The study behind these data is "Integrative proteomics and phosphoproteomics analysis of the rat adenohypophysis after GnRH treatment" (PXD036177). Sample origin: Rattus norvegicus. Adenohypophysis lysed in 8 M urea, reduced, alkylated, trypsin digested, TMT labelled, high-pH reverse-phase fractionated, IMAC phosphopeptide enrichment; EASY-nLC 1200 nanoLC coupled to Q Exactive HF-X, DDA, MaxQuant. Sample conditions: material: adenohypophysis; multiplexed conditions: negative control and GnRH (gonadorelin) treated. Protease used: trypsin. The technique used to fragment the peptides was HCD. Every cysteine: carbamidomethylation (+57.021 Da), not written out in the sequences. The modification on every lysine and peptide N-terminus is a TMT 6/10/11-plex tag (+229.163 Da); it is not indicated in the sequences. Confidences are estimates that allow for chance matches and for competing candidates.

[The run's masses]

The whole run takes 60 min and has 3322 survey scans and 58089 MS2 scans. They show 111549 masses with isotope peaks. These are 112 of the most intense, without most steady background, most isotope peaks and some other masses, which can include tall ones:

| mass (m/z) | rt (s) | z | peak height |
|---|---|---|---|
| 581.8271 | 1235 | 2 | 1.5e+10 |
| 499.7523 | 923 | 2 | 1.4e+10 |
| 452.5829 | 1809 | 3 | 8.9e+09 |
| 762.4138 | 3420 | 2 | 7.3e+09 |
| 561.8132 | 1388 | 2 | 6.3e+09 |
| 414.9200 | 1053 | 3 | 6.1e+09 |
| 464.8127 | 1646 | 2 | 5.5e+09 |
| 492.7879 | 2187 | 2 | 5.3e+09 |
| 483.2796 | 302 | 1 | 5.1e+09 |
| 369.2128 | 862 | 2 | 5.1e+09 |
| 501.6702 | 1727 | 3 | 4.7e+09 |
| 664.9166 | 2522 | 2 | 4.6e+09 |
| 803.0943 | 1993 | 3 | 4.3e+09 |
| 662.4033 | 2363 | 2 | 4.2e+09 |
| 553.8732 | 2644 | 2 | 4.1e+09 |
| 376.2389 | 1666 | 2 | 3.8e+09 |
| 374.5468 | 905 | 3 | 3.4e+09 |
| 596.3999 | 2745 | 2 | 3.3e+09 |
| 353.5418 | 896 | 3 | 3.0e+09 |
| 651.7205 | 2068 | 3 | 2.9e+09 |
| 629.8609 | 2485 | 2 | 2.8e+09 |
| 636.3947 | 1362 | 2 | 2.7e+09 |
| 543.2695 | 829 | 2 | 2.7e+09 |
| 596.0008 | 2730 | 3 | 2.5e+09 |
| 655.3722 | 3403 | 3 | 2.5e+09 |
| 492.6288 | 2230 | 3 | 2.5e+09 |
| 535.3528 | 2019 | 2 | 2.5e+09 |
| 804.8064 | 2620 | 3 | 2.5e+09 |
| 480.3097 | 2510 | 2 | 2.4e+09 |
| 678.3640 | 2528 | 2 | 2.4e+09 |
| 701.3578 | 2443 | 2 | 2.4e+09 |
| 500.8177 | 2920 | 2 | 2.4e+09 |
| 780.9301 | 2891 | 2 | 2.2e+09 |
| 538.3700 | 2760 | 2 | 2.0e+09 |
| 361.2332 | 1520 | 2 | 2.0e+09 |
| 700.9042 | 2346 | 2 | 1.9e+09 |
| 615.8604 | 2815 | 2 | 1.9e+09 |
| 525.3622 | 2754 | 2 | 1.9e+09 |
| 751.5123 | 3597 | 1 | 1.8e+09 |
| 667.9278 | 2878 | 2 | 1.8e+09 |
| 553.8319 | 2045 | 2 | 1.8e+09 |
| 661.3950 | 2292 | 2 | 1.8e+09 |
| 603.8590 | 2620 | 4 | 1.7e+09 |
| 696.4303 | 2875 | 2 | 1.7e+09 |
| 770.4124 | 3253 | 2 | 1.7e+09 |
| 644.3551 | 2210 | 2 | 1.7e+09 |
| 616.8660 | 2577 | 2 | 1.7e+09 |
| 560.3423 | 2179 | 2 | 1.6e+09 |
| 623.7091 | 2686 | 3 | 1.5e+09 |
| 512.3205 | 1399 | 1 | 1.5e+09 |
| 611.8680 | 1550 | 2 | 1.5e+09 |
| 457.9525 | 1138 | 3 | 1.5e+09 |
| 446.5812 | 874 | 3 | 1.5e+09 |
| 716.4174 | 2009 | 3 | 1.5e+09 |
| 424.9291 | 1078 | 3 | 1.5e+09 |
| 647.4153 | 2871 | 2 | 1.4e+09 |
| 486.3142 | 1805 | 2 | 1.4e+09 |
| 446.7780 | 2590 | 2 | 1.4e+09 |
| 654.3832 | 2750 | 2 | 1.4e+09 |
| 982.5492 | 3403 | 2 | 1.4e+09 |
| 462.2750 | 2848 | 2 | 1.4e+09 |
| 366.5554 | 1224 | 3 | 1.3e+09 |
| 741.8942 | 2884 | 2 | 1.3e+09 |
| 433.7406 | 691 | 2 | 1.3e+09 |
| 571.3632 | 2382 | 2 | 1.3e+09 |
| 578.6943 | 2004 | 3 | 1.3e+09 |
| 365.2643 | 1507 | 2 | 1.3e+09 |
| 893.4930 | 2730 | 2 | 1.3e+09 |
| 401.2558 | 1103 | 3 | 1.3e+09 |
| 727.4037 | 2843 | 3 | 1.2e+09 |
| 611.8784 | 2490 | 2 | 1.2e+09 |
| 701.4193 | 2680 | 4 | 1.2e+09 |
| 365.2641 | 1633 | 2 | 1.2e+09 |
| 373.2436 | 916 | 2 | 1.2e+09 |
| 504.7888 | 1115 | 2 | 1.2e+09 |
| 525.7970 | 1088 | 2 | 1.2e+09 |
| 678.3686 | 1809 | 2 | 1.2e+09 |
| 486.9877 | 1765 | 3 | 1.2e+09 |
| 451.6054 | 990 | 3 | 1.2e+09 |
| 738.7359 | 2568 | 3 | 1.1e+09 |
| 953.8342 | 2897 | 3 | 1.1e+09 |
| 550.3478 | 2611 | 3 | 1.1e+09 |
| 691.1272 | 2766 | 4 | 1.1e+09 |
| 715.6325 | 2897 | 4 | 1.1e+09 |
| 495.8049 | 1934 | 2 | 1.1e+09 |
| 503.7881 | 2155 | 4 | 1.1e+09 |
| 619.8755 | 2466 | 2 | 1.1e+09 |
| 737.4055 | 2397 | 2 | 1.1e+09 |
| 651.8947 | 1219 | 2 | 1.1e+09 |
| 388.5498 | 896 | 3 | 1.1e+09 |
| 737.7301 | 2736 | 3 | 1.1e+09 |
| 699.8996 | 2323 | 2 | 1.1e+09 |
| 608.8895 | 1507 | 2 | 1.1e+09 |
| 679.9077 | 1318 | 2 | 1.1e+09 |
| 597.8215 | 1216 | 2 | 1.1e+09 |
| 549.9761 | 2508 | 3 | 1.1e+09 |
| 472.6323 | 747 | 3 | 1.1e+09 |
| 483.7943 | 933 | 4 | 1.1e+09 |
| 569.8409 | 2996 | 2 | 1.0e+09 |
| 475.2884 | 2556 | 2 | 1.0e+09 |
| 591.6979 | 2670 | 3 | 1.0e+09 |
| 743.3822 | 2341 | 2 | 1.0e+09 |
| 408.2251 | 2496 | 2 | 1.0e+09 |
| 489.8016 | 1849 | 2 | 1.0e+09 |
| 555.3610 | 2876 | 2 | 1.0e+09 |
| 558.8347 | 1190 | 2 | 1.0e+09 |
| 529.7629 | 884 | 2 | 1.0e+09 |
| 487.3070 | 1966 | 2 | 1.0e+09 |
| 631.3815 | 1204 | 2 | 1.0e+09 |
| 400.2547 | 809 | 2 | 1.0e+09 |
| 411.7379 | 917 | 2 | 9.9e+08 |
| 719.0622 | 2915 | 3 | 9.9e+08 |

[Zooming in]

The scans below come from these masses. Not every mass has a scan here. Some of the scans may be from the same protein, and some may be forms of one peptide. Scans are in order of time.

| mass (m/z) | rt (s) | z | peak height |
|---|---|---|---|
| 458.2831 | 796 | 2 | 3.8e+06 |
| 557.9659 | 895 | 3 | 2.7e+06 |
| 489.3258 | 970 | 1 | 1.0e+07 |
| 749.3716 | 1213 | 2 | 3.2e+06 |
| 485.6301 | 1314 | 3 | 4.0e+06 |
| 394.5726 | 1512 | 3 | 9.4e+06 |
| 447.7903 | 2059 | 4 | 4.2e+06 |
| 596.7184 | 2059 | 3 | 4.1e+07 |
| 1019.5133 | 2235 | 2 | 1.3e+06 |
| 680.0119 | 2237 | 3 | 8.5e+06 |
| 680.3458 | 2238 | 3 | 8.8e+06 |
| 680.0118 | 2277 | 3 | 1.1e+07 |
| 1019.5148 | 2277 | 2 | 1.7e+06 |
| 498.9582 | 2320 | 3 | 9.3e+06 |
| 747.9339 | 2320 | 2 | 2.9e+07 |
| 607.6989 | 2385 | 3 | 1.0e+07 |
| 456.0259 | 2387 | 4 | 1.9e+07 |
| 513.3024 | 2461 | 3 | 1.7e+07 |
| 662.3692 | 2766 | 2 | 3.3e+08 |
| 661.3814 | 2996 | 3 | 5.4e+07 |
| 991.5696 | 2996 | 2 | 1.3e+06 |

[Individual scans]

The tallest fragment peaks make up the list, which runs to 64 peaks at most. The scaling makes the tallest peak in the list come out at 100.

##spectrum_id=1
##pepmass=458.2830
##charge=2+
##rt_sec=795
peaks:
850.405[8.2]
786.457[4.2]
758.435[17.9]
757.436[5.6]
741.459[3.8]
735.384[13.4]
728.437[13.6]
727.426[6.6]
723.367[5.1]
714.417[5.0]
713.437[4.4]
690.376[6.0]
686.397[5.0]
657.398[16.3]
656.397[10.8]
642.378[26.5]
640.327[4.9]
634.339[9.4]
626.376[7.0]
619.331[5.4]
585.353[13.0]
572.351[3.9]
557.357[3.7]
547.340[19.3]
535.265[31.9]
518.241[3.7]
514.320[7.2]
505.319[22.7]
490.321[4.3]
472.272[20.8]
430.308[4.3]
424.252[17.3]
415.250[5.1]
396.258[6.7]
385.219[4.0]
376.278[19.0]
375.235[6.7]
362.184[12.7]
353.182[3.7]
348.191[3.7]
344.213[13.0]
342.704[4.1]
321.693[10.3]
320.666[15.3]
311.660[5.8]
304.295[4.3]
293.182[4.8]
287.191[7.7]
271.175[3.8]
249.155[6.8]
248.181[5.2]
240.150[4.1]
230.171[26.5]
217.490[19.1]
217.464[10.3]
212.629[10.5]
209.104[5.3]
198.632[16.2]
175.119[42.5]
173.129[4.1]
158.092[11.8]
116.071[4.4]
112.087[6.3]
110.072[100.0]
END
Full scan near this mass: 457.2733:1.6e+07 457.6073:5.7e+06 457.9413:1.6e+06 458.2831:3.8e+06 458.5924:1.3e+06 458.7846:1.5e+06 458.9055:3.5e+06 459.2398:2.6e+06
Peptide: NAVAGVR - 95%
Source protein: Small ribosomal subunit protein eS7 (Rps7, A0A8L2Q5A3)
Labelled peaks: Imm-R-NH3 112.087; y1-NH3 158.092; y1 175.119; tag ion 230.171; b1 344.213; y4-NH3 385.219; b2 415.250; b3 514.320; a4 557.357; y6 572.351; b4 585.353; b5 642.378
Probably co-isolated: GHTDTVCSLR, charge 3, m/z 458.91; its peaks: y3 375.235; b2 424.252; y4 535.265; y5 634.339; b4 640.327; y6 735.384; y7 850.405

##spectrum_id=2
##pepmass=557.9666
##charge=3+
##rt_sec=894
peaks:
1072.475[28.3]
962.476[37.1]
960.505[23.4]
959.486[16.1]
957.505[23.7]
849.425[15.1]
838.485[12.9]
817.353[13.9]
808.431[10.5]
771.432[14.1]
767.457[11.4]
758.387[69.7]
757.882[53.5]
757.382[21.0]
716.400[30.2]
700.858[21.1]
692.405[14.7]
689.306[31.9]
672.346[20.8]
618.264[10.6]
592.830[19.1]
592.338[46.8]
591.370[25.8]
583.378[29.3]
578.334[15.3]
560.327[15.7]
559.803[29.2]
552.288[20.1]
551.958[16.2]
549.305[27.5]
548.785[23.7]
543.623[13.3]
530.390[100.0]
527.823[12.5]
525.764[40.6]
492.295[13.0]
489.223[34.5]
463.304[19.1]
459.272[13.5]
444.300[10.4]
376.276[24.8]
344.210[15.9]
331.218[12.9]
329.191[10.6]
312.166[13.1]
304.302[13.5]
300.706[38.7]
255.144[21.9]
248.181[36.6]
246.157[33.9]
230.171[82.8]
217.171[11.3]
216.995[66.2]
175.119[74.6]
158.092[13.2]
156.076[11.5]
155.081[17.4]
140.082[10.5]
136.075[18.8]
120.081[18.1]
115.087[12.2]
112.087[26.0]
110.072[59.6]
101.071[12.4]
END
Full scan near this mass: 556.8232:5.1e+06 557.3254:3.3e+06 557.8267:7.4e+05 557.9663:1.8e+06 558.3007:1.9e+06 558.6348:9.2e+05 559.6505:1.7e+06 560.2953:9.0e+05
Peptide: TLRPSAQAECGPR - 99%
Source protein: tRNA (uracil-O(2)-)-methyltransferase (Trmt44, D3ZS79)
Labelled peaks: Imm-Q 101.071; Imm-R-NH3 112.087; y1-NH3 158.092; y1 175.119; tag ion 230.171; y2-NH3 255.144; b3(2+) 300.706; y3-NH3 312.166; y3 329.191; b1 331.218; b2 444.300; y4 489.223; b7(2+) 492.295; b8(2+) 527.823; precursor-H2O(3+) 551.958; precursor-NH3(3+) 552.288; b3-NH3 583.378; b9(2+) 592.338; y5 618.264; b10(2+) 672.346; y6 689.306; b11(2+) 700.858; b5-NH3 767.457; y7 817.353; b6-NH3 838.485; y10 1072.475

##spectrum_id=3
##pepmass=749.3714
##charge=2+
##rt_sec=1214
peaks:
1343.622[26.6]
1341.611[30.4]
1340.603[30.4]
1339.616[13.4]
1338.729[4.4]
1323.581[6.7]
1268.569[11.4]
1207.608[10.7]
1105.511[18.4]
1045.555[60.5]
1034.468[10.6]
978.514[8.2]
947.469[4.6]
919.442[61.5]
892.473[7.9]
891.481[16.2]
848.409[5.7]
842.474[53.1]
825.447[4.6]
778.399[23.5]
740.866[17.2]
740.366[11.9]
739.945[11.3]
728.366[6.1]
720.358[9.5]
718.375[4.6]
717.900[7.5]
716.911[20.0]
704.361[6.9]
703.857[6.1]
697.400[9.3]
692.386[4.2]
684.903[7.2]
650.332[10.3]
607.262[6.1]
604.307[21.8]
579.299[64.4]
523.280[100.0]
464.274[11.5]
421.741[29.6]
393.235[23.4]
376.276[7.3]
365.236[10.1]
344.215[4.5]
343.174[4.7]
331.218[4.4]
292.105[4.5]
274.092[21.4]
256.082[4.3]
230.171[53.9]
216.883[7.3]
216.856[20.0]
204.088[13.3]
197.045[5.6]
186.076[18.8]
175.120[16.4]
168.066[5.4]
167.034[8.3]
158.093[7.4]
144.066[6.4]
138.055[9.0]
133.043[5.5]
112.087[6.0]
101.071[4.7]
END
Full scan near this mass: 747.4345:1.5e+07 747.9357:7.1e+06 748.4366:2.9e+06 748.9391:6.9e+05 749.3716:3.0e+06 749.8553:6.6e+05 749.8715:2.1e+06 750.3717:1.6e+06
Peptide: YADAQLSCQGR - 99%
Source protein: Small ribosomal subunit protein eS7 (Rps7, A0A8L2Q5A3)
Labelled peaks: Imm-Q 101.071; Imm-R-NH3 112.087; Imm-C(cam) 133.043; y1-NH3 158.093; y1 175.120; tag ion 230.171; y3-NH3 343.174; a1 365.236; b1 393.235; b2 464.274; b3 579.299; y5 607.262; b4 650.332; y6 720.358; precursor-H2O(2+) 740.366; precursor-NH3(2+) 740.866; b5 778.399; y7 848.409; b6 891.481; y8 919.442; b7 978.514; y9 1034.468; y10 1105.511

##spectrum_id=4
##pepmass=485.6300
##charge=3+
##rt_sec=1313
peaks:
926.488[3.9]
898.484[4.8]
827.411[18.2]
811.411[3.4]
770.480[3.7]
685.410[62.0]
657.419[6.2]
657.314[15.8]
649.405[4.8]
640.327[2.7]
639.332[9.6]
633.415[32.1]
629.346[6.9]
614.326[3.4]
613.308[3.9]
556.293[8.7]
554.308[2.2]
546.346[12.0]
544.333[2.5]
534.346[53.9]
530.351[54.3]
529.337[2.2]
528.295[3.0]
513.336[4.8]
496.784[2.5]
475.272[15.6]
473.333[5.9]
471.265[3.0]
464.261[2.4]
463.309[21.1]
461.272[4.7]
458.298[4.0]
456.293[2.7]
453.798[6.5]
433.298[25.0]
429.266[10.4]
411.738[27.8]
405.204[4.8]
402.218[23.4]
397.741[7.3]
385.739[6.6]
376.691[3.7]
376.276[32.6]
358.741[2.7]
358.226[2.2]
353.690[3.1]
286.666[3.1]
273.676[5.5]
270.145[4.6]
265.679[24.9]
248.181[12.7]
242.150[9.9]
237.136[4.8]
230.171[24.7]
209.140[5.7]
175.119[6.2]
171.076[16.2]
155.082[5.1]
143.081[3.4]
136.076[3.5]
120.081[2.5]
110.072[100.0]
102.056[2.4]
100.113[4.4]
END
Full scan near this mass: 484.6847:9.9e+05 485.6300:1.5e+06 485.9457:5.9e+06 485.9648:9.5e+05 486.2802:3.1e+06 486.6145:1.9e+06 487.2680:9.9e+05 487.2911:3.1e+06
Peptide: GSTPLHVASK - 99%
Source protein: ARF GTPase-activating protein GIT2 (Git2, Q66H91)
Labelled peaks: Imm-H 110.072; int(HV-CO) 209.140; tag ion 230.171; int(HV) 237.136; y1 376.276; y5(2+) 385.739; b6(2+) 411.738; b7(2+) 461.272; y2 463.309; b3 475.272; y3 534.346; y4 633.415; b5 685.410; y5 770.480

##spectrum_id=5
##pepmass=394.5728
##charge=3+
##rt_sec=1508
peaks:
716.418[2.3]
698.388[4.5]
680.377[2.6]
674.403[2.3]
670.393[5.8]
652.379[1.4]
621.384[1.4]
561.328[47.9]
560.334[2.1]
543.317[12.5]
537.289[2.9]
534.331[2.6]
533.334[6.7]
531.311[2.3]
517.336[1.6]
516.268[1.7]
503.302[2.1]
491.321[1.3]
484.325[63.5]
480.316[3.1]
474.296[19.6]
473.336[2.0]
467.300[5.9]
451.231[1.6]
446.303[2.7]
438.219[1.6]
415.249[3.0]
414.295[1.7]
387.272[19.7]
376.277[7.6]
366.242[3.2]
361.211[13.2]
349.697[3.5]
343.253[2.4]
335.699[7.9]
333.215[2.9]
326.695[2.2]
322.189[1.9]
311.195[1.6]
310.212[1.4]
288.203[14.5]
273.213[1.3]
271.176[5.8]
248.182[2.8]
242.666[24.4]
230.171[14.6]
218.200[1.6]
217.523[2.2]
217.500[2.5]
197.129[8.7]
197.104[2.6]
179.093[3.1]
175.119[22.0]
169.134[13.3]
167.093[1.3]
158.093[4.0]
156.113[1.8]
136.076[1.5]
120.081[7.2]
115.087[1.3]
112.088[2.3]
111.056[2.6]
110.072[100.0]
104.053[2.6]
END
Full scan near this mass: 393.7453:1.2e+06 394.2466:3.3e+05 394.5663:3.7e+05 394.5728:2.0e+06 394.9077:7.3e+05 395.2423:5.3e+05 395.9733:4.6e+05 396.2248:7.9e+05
Peptide: no reliable match

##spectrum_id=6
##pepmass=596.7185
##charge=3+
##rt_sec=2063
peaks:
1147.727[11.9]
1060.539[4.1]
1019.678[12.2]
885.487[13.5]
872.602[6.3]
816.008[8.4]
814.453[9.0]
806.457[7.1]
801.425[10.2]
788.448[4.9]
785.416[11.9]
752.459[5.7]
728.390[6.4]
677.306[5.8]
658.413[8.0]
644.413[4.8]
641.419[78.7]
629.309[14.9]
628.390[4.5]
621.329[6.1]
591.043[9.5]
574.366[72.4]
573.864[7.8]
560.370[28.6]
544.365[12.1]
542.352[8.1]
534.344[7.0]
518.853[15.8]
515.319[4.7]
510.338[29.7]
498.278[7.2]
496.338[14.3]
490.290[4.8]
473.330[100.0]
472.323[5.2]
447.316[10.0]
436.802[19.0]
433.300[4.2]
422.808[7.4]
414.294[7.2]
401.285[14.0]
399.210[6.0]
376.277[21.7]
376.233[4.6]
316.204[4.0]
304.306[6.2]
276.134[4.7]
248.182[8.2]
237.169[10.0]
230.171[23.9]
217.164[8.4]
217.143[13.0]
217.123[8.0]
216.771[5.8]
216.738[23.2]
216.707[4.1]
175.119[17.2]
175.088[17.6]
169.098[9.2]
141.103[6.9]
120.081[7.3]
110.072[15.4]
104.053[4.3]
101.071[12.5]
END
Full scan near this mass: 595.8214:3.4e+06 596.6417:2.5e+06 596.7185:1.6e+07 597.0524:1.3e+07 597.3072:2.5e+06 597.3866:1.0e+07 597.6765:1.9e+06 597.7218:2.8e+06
Peptide: KLTAFQPAPK - 99%
Source protein: Pyrroline-5-carboxylate reductase (Pycr1, A0ABK0LMJ1)
Labelled peaks: Imm-Q 101.071; Imm-F 120.081; int(PA-CO) 141.103; int(PA) 169.098; tag ion 230.171; y2(2+) 237.169; int(FQ) 276.134; y1 376.277; b3(2+) 401.285; b4(2+) 436.802; y2 473.330; b5(2+) 510.338; y3 544.365; b6(2+) 574.366; precursor-NH3(3+) 591.043; y4 641.419; b8(2+) 658.413; y5-NH3 752.459; b4 872.602; b5 1019.678; b6 1147.727
Probably co-isolated: LEGVGEAVGGGTSAK, charge 3, m/z 597.34; its peaks: y2 447.316; y3 534.344; b4 628.390; y7 806.457; b6 814.453; b7 885.487

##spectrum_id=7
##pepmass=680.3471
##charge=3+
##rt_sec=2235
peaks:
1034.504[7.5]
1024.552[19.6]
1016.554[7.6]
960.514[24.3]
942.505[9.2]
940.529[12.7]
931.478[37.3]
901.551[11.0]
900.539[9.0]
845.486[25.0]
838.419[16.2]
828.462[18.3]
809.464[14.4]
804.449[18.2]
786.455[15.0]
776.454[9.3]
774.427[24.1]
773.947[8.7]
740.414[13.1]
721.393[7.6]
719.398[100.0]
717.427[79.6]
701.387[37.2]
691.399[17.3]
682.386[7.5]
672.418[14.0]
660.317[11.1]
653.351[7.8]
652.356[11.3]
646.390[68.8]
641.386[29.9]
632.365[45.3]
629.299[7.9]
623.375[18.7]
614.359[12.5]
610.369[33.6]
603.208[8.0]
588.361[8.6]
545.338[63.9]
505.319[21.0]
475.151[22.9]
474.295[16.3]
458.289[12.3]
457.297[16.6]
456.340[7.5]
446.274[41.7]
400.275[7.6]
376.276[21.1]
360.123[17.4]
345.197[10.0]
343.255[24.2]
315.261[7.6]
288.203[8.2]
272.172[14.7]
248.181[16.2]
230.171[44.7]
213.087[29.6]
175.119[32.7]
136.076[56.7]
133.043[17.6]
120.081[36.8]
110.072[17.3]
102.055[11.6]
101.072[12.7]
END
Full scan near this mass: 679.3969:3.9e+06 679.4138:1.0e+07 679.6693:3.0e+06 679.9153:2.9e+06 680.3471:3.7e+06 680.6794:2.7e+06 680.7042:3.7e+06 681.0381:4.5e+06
Peptide: IMASSPDM[Oxidation]DQATVSALR isolated at M+1 - 99%
Source protein: Pyrroline-5-carboxylate reductase (Pycr1, A0ABK0LMJ1)
Labelled peaks: Imm-Q 101.072; y1 175.119; int(PD) 213.087; tag ion 230.171; y2 288.203; a1 315.261; b1 343.255; int(PDM[Oxidation]) 360.123; y4 446.274; b2 474.295; int(PDM[Oxidation]D) 475.151; b3 545.338; int(PDM[Oxidation]DQ) 603.208; b4-H2O 614.359; b4 632.365; y6 646.390; y12(2+) 660.317; a5 691.399; b5-H2O 701.387; y7 717.427; b5 719.398; y8-NH3 828.462; y8 845.486; b7 931.478; y9-H2O 942.505; y9 960.514

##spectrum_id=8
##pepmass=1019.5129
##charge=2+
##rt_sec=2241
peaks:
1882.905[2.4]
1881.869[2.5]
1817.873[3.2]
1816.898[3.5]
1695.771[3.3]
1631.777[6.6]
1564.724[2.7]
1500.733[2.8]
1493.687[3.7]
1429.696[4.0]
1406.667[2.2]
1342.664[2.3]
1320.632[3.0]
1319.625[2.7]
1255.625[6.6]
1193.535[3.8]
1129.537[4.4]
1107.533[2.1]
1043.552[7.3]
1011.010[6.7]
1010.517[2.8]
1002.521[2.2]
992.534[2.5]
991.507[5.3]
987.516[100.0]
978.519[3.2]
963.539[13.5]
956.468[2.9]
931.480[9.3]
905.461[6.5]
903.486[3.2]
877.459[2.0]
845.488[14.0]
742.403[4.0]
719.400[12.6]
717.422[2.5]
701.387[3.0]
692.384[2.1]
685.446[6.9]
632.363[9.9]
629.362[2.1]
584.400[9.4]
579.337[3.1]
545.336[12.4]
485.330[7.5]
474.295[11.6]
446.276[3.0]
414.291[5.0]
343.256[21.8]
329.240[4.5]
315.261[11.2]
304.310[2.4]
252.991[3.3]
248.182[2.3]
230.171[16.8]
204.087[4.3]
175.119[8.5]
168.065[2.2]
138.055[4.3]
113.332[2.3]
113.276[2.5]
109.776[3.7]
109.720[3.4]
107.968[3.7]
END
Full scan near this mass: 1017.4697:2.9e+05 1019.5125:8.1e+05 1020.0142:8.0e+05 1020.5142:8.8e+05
Peptide: IMASSPDM[Oxidation]DQATVSALR - 99%
Source protein: Pyrroline-5-carboxylate reductase (Pycr1, A0ABK0LMJ1)
Labelled peaks: y1 175.119; tag ion 230.171; a1 315.261; b1 343.256; y4 446.276; b2 474.295; b3 545.336; y6-NH3 629.362; b4 632.363; b5-H2O 701.387; y7 717.422; b5 719.400; y8 845.488; a7 903.486; b7 931.480; precursor-CH4SO(2+) 987.516; precursor-H2O(2+) 1010.517; precursor-NH3(2+) 1011.010; y10-CH4SO 1043.552; y10 1107.533; b9-CH4SO 1129.537; b9 1193.535; y12-CH4SO 1255.625; y12 1319.625; y12 13C 1320.632; y13-CH4SO 1342.664; y13 1406.667; y14-CH4SO 1429.696; b12 1493.687; y15-CH4SO 1500.733; y15 1564.724; y16-CH4SO 1631.777; y16 1695.771

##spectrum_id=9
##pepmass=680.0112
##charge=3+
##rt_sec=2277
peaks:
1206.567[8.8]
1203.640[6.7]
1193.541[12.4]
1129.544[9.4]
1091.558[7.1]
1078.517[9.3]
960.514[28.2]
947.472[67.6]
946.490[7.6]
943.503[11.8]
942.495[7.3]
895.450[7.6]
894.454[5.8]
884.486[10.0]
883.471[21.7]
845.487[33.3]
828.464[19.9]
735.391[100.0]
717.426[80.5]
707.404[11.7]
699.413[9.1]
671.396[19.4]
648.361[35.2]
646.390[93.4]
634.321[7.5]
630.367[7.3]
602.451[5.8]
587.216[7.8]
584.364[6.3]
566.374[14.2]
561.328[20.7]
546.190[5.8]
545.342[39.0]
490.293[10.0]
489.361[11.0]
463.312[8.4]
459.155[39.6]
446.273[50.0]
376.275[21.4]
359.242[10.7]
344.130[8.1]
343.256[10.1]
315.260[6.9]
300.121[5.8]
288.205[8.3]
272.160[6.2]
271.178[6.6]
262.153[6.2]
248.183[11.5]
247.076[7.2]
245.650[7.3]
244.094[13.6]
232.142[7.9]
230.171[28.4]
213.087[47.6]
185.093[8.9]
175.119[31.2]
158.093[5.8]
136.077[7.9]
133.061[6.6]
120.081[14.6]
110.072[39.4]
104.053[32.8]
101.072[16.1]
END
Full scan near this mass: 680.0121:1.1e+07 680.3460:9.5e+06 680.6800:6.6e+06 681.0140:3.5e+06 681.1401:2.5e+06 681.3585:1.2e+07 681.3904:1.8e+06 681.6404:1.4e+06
Same neutral mass as scan 8, in a different charge state. A modification may sit on another residue here, which would move the fragments between the two sites. Shared peaks include that scan's b1, b9, y1, y4, y7 and y8.
Peptide: IM[Oxidation]ASSPDMDQATVSALR - 99%
Source protein: Pyrroline-5-carboxylate reductase (Pycr1, A0ABK0LMJ1)
Labelled peaks: Imm-Q 101.072; Imm-M 104.053; y1-NH3 158.093; y1 175.119; int(SP) 185.093; int(PD) 213.087; tag ion 230.171; int(DQ) 244.094; int(DM) 247.076; y2-NH3 271.178; int(ATV) 272.160; y2 288.205; int(SPD) 300.121; a1 315.260; b1 343.256; int(PDM) 344.130; y3 359.242; y4 446.273; int(PDMD) 459.155; b2 490.293; y5 545.342; b3 561.328; b4-CH4SO 584.364; int(PDMDQ) 587.216; y6 646.390; b4 648.361; b5-CH4SO 671.396; y7-H2O 699.413; y7 717.426; b5 735.391; y8-NH3 828.464; y8 845.487; b7-CH4SO 883.471; y9-H2O 942.495; b7 947.472; y9 960.514; b8 1078.517; y10 1091.558; b9-CH4SO 1129.544; b9 1193.541

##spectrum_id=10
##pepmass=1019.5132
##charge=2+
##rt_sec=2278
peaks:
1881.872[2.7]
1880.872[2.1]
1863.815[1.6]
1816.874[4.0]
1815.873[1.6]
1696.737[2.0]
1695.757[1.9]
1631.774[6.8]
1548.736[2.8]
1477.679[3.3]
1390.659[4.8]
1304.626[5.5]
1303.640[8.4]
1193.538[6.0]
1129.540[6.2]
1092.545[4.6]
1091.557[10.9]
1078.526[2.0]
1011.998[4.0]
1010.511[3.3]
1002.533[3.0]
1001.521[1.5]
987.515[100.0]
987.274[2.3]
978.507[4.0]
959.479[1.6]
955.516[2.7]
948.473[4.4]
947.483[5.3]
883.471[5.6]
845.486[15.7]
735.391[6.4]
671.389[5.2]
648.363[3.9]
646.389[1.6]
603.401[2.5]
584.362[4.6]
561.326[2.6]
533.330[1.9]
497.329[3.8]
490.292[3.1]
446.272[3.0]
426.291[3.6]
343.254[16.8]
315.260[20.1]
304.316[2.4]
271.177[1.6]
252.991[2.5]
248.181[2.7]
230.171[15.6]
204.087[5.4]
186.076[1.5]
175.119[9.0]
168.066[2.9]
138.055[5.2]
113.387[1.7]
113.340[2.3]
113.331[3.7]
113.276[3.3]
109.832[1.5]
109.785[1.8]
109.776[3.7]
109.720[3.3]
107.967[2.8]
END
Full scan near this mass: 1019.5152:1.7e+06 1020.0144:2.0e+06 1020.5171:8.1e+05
Same neutral mass as scan 9, in a different charge state and at about the same time. The peaks in common include scan 9's b7, b8, b9, y1, y4, y6, y8 and y10.
Peptide: IM[Oxidation]ASSPDMDQATVSALR - 99%
Source protein: Pyrroline-5-carboxylate reductase (Pycr1, A0ABK0LMJ1)
Labelled peaks: y1 175.119; tag ion 230.171; y2-NH3 271.177; a1 315.260; b1 343.254; b2-CH4SO 426.291; y4 446.272; b2 490.292; b3-CH4SO 497.329; a3 533.330; b3 561.326; b4-CH4SO 584.362; y6 646.389; b4 648.363; b5-CH4SO 671.389; b5 735.391; y8 845.486; b7-CH4SO 883.471; b7 947.483; precursor-CH4SO(2+) 987.515; precursor-H2O(2+) 1010.511; b8 1078.526; y10 1091.557; b9-CH4SO 1129.540; b9 1193.538; y12 1303.640; y13 1390.659; y14 1477.679; y15 1548.736; y16-CH4SO 1631.774; y16 1695.757

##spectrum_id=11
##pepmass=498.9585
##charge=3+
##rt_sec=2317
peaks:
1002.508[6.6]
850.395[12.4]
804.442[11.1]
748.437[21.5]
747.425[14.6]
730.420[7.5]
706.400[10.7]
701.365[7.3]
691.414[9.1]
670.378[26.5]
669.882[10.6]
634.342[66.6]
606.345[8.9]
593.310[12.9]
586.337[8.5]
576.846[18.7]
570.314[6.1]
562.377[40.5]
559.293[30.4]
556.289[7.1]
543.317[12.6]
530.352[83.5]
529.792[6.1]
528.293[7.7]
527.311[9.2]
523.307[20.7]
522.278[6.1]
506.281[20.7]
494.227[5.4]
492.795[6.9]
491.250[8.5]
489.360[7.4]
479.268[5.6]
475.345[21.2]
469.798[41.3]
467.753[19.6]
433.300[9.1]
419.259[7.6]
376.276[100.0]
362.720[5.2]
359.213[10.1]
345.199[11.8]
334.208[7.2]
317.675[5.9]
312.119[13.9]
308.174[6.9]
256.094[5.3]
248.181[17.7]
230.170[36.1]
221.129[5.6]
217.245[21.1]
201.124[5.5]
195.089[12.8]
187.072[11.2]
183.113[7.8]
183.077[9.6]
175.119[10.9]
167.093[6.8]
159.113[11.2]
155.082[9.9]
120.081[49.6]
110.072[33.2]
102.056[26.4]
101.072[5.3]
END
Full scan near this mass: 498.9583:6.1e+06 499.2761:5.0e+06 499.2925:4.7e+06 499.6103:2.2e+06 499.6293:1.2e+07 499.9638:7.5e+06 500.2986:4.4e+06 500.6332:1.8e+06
Peptide: EFQLGESVK - 99%
Source protein: Guanine nucleotide-binding protein subunit alpha-13 (Gna13, Q6Q7Y5) (or a close relative)
Labelled peaks: Imm-Q 101.072; Imm-E 102.056; Imm-F 120.081; tag ion 230.170; b1 359.213; y1 376.276; y2 475.345; b2 506.281; y3 562.377; a3 606.345; b3 634.342; y4 691.414; b4 747.425; y5 748.437; b5 804.442; b7-H2O 1002.508

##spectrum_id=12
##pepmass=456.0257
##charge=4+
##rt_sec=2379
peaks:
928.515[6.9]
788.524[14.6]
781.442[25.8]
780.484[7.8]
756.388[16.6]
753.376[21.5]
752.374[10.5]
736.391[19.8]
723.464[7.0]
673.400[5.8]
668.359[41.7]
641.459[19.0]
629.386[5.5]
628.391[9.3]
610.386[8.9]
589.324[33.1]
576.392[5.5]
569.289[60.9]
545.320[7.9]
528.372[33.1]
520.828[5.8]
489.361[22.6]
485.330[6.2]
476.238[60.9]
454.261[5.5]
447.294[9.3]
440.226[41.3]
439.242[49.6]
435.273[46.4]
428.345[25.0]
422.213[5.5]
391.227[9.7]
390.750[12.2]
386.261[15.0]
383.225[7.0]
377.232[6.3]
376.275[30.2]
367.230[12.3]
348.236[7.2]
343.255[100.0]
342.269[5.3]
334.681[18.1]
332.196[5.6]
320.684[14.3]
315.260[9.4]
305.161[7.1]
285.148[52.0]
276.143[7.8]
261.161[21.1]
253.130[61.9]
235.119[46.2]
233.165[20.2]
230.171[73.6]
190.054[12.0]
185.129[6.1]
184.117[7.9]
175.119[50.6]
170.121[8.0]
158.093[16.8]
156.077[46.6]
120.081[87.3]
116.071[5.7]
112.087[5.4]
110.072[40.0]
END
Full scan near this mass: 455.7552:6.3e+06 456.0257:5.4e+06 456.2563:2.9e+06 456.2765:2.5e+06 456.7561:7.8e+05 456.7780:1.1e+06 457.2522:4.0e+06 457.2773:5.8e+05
Peptide: HSDVLFLAVKPH - 99%
Source protein: Pyrroline-5-carboxylate reductase (Pycr1, A0ABK0LMJ1)
Labelled peaks: Imm-H 110.072; Imm-F 120.081; y1 156.077; b1(2+) 184.117; tag ion 230.171; y2-H2O 235.119; y2 253.130; b3-H2O(2+) 276.143; b3(2+) 285.148; int(FLA) 332.196; b4(2+) 334.681; b1 367.230; y5(2+) 390.750; b5(2+) 391.227; y6(2+) 447.294; b2 454.261; y7(2+) 520.828; int(AVK) 528.372; b3 569.289; y3 610.386; int(LAVK) 641.459; b4 668.359; b5 781.442; b6 928.515

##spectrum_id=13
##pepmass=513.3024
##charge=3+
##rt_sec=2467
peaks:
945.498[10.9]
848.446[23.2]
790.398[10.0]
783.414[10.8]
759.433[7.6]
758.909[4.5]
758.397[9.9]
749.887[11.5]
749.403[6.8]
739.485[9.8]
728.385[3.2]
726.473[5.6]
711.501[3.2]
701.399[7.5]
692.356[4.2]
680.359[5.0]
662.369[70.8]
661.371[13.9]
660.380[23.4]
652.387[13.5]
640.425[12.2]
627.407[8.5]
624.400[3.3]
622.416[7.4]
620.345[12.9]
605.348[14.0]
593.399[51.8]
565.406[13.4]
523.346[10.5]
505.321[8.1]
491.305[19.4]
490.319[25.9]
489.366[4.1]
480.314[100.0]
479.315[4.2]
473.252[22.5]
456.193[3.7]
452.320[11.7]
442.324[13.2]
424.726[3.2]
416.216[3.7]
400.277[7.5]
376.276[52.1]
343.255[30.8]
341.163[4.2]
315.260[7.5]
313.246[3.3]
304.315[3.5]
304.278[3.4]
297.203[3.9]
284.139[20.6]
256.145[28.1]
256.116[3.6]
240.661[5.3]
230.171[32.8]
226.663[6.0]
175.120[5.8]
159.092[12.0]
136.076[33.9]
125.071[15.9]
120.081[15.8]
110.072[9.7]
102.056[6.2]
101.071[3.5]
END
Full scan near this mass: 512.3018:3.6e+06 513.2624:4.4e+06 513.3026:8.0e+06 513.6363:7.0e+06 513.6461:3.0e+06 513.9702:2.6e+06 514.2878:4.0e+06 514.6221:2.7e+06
Peptide: LHIPWGDNK - 99%
Source protein: Guanine nucleotide-binding protein subunit alpha-13 (Gna13, Q6Q7Y5)
Labelled peaks: Imm-H 110.072; Imm-W 159.092; tag ion 230.171; b2(2+) 240.661; int(PW-CO) 256.145; int(PW) 284.139; b3(2+) 297.203; a1 315.260; int(PWG) 341.163; b1 343.255; y1 376.276; y5-NH3(2+) 416.216; y5(2+) 424.726; a2 452.320; y6(2+) 473.252; b2 480.314; y2 490.319; a3 565.406; b3 593.399; y3 605.348; y4 662.369; y5 848.446; y6 945.498

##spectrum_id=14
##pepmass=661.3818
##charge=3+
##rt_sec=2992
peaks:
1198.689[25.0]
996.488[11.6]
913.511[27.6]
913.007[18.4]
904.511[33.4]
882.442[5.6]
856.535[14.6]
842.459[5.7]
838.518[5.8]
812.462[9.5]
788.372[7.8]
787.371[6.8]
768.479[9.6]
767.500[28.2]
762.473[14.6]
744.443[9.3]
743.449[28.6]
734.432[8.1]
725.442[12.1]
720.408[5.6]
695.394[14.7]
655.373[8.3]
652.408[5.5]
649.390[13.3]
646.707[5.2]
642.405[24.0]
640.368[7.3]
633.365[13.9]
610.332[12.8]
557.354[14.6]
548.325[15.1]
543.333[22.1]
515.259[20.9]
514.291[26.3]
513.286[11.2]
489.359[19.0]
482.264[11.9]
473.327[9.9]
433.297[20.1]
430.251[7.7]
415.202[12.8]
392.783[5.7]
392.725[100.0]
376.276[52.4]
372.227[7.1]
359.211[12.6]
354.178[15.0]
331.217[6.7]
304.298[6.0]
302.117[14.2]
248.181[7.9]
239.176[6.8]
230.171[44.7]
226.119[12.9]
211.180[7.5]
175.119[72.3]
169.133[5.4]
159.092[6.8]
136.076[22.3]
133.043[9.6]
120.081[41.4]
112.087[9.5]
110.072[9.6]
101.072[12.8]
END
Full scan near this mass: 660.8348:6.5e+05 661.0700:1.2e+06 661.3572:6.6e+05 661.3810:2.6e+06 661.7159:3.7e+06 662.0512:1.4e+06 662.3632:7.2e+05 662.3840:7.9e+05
Peptide: EALVTILNDLRPQDR - 99%
Source protein: Inter-alpha-trypsin inhibitor heavy chain 5 (Itih5, M0RAR2)
Labelled peaks: Imm-Q 101.072; Imm-R-NH3 112.087; y1 175.119; int(PQ) 226.119; tag ion 230.171; a1 331.217; b1 359.211; y6(2+) 392.725; b2 430.251; y4 515.259; b3 543.333; b4 642.405; precursor-H2O(3+) 655.373; y12(2+) 720.408; b5-H2O 725.442; b5 743.449; y14(2+) 812.462; b6-H2O 838.518; b6 856.535; y7-NH3 882.442; b14(2+) 904.511; y8-NH3 996.488; b9 1198.689

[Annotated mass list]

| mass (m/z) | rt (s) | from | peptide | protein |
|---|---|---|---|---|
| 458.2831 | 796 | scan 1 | NAVAGVR | Rps7 |
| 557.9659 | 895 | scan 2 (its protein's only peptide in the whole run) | TLRPSAQAECGPR | Trmt44 (rests on one peptide) |
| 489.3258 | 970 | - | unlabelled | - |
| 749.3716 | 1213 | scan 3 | YADAQLSCQGR | Rps7 |
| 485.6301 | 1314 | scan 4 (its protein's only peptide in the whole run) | GSTPLHVASK | Git2 (rests on one peptide) |
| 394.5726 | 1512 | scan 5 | unlabelled | - |
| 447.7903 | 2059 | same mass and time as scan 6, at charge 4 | KLTAFQPAPK | Pycr1 |
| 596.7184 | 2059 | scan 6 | KLTAFQPAPK | Pycr1 |
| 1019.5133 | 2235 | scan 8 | IMASSPDM[Oxidation]DQATVSALR | Pycr1 |
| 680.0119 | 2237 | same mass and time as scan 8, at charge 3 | IMASSPDM[Oxidation]DQATVSALR | Pycr1 |
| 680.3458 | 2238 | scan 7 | IMASSPDM[Oxidation]DQATVSALR isolated at M+1 | Pycr1 |
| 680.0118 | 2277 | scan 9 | IM[Oxidation]ASSPDMDQATVSALR | Pycr1 |
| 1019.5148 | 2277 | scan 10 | IM[Oxidation]ASSPDMDQATVSALR | Pycr1 |
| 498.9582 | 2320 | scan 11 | EFQLGESVK | Gna13 (or a close relative) |
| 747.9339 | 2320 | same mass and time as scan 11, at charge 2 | EFQLGESVK | Gna13 (or a close relative) |
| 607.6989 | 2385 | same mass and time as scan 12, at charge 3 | HSDVLFLAVKPH | Pycr1 |
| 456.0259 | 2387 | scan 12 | HSDVLFLAVKPH | Pycr1 |
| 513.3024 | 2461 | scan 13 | LHIPWGDNK | Gna13 |
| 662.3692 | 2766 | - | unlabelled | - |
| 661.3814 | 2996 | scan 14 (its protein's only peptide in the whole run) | EALVTILNDLRPQDR | Itih5 (rests on one peptide) |
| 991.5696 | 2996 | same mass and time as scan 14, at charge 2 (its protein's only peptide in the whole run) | EALVTILNDLRPQDR | Itih5 (rests on one peptide) |

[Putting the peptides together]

- Scans 1 and 3: 2 peptides of Small ribosomal subunit protein eS7 (Rps7, A0A8L2Q5A3). These scans cover residues 331-337 and 353-363 of its 461 residues.
- Scans 6, 7, 8, 9, 10 and 12: 3 peptides of Pyrroline-5-carboxylate reductase (Pycr1, A0ABK0LMJ1). These scans cover residues 104-120, 136-147 and 181-190 of its 431 residues.
- Scans 11 and 13: 2 peptides of Guanine nucleotide-binding protein subunit alpha-13 (Gna13, Q6Q7Y5). These scans cover residues 106-114 and 167-175 of its 377 residues. 1 of the peptides could also come from a close relative.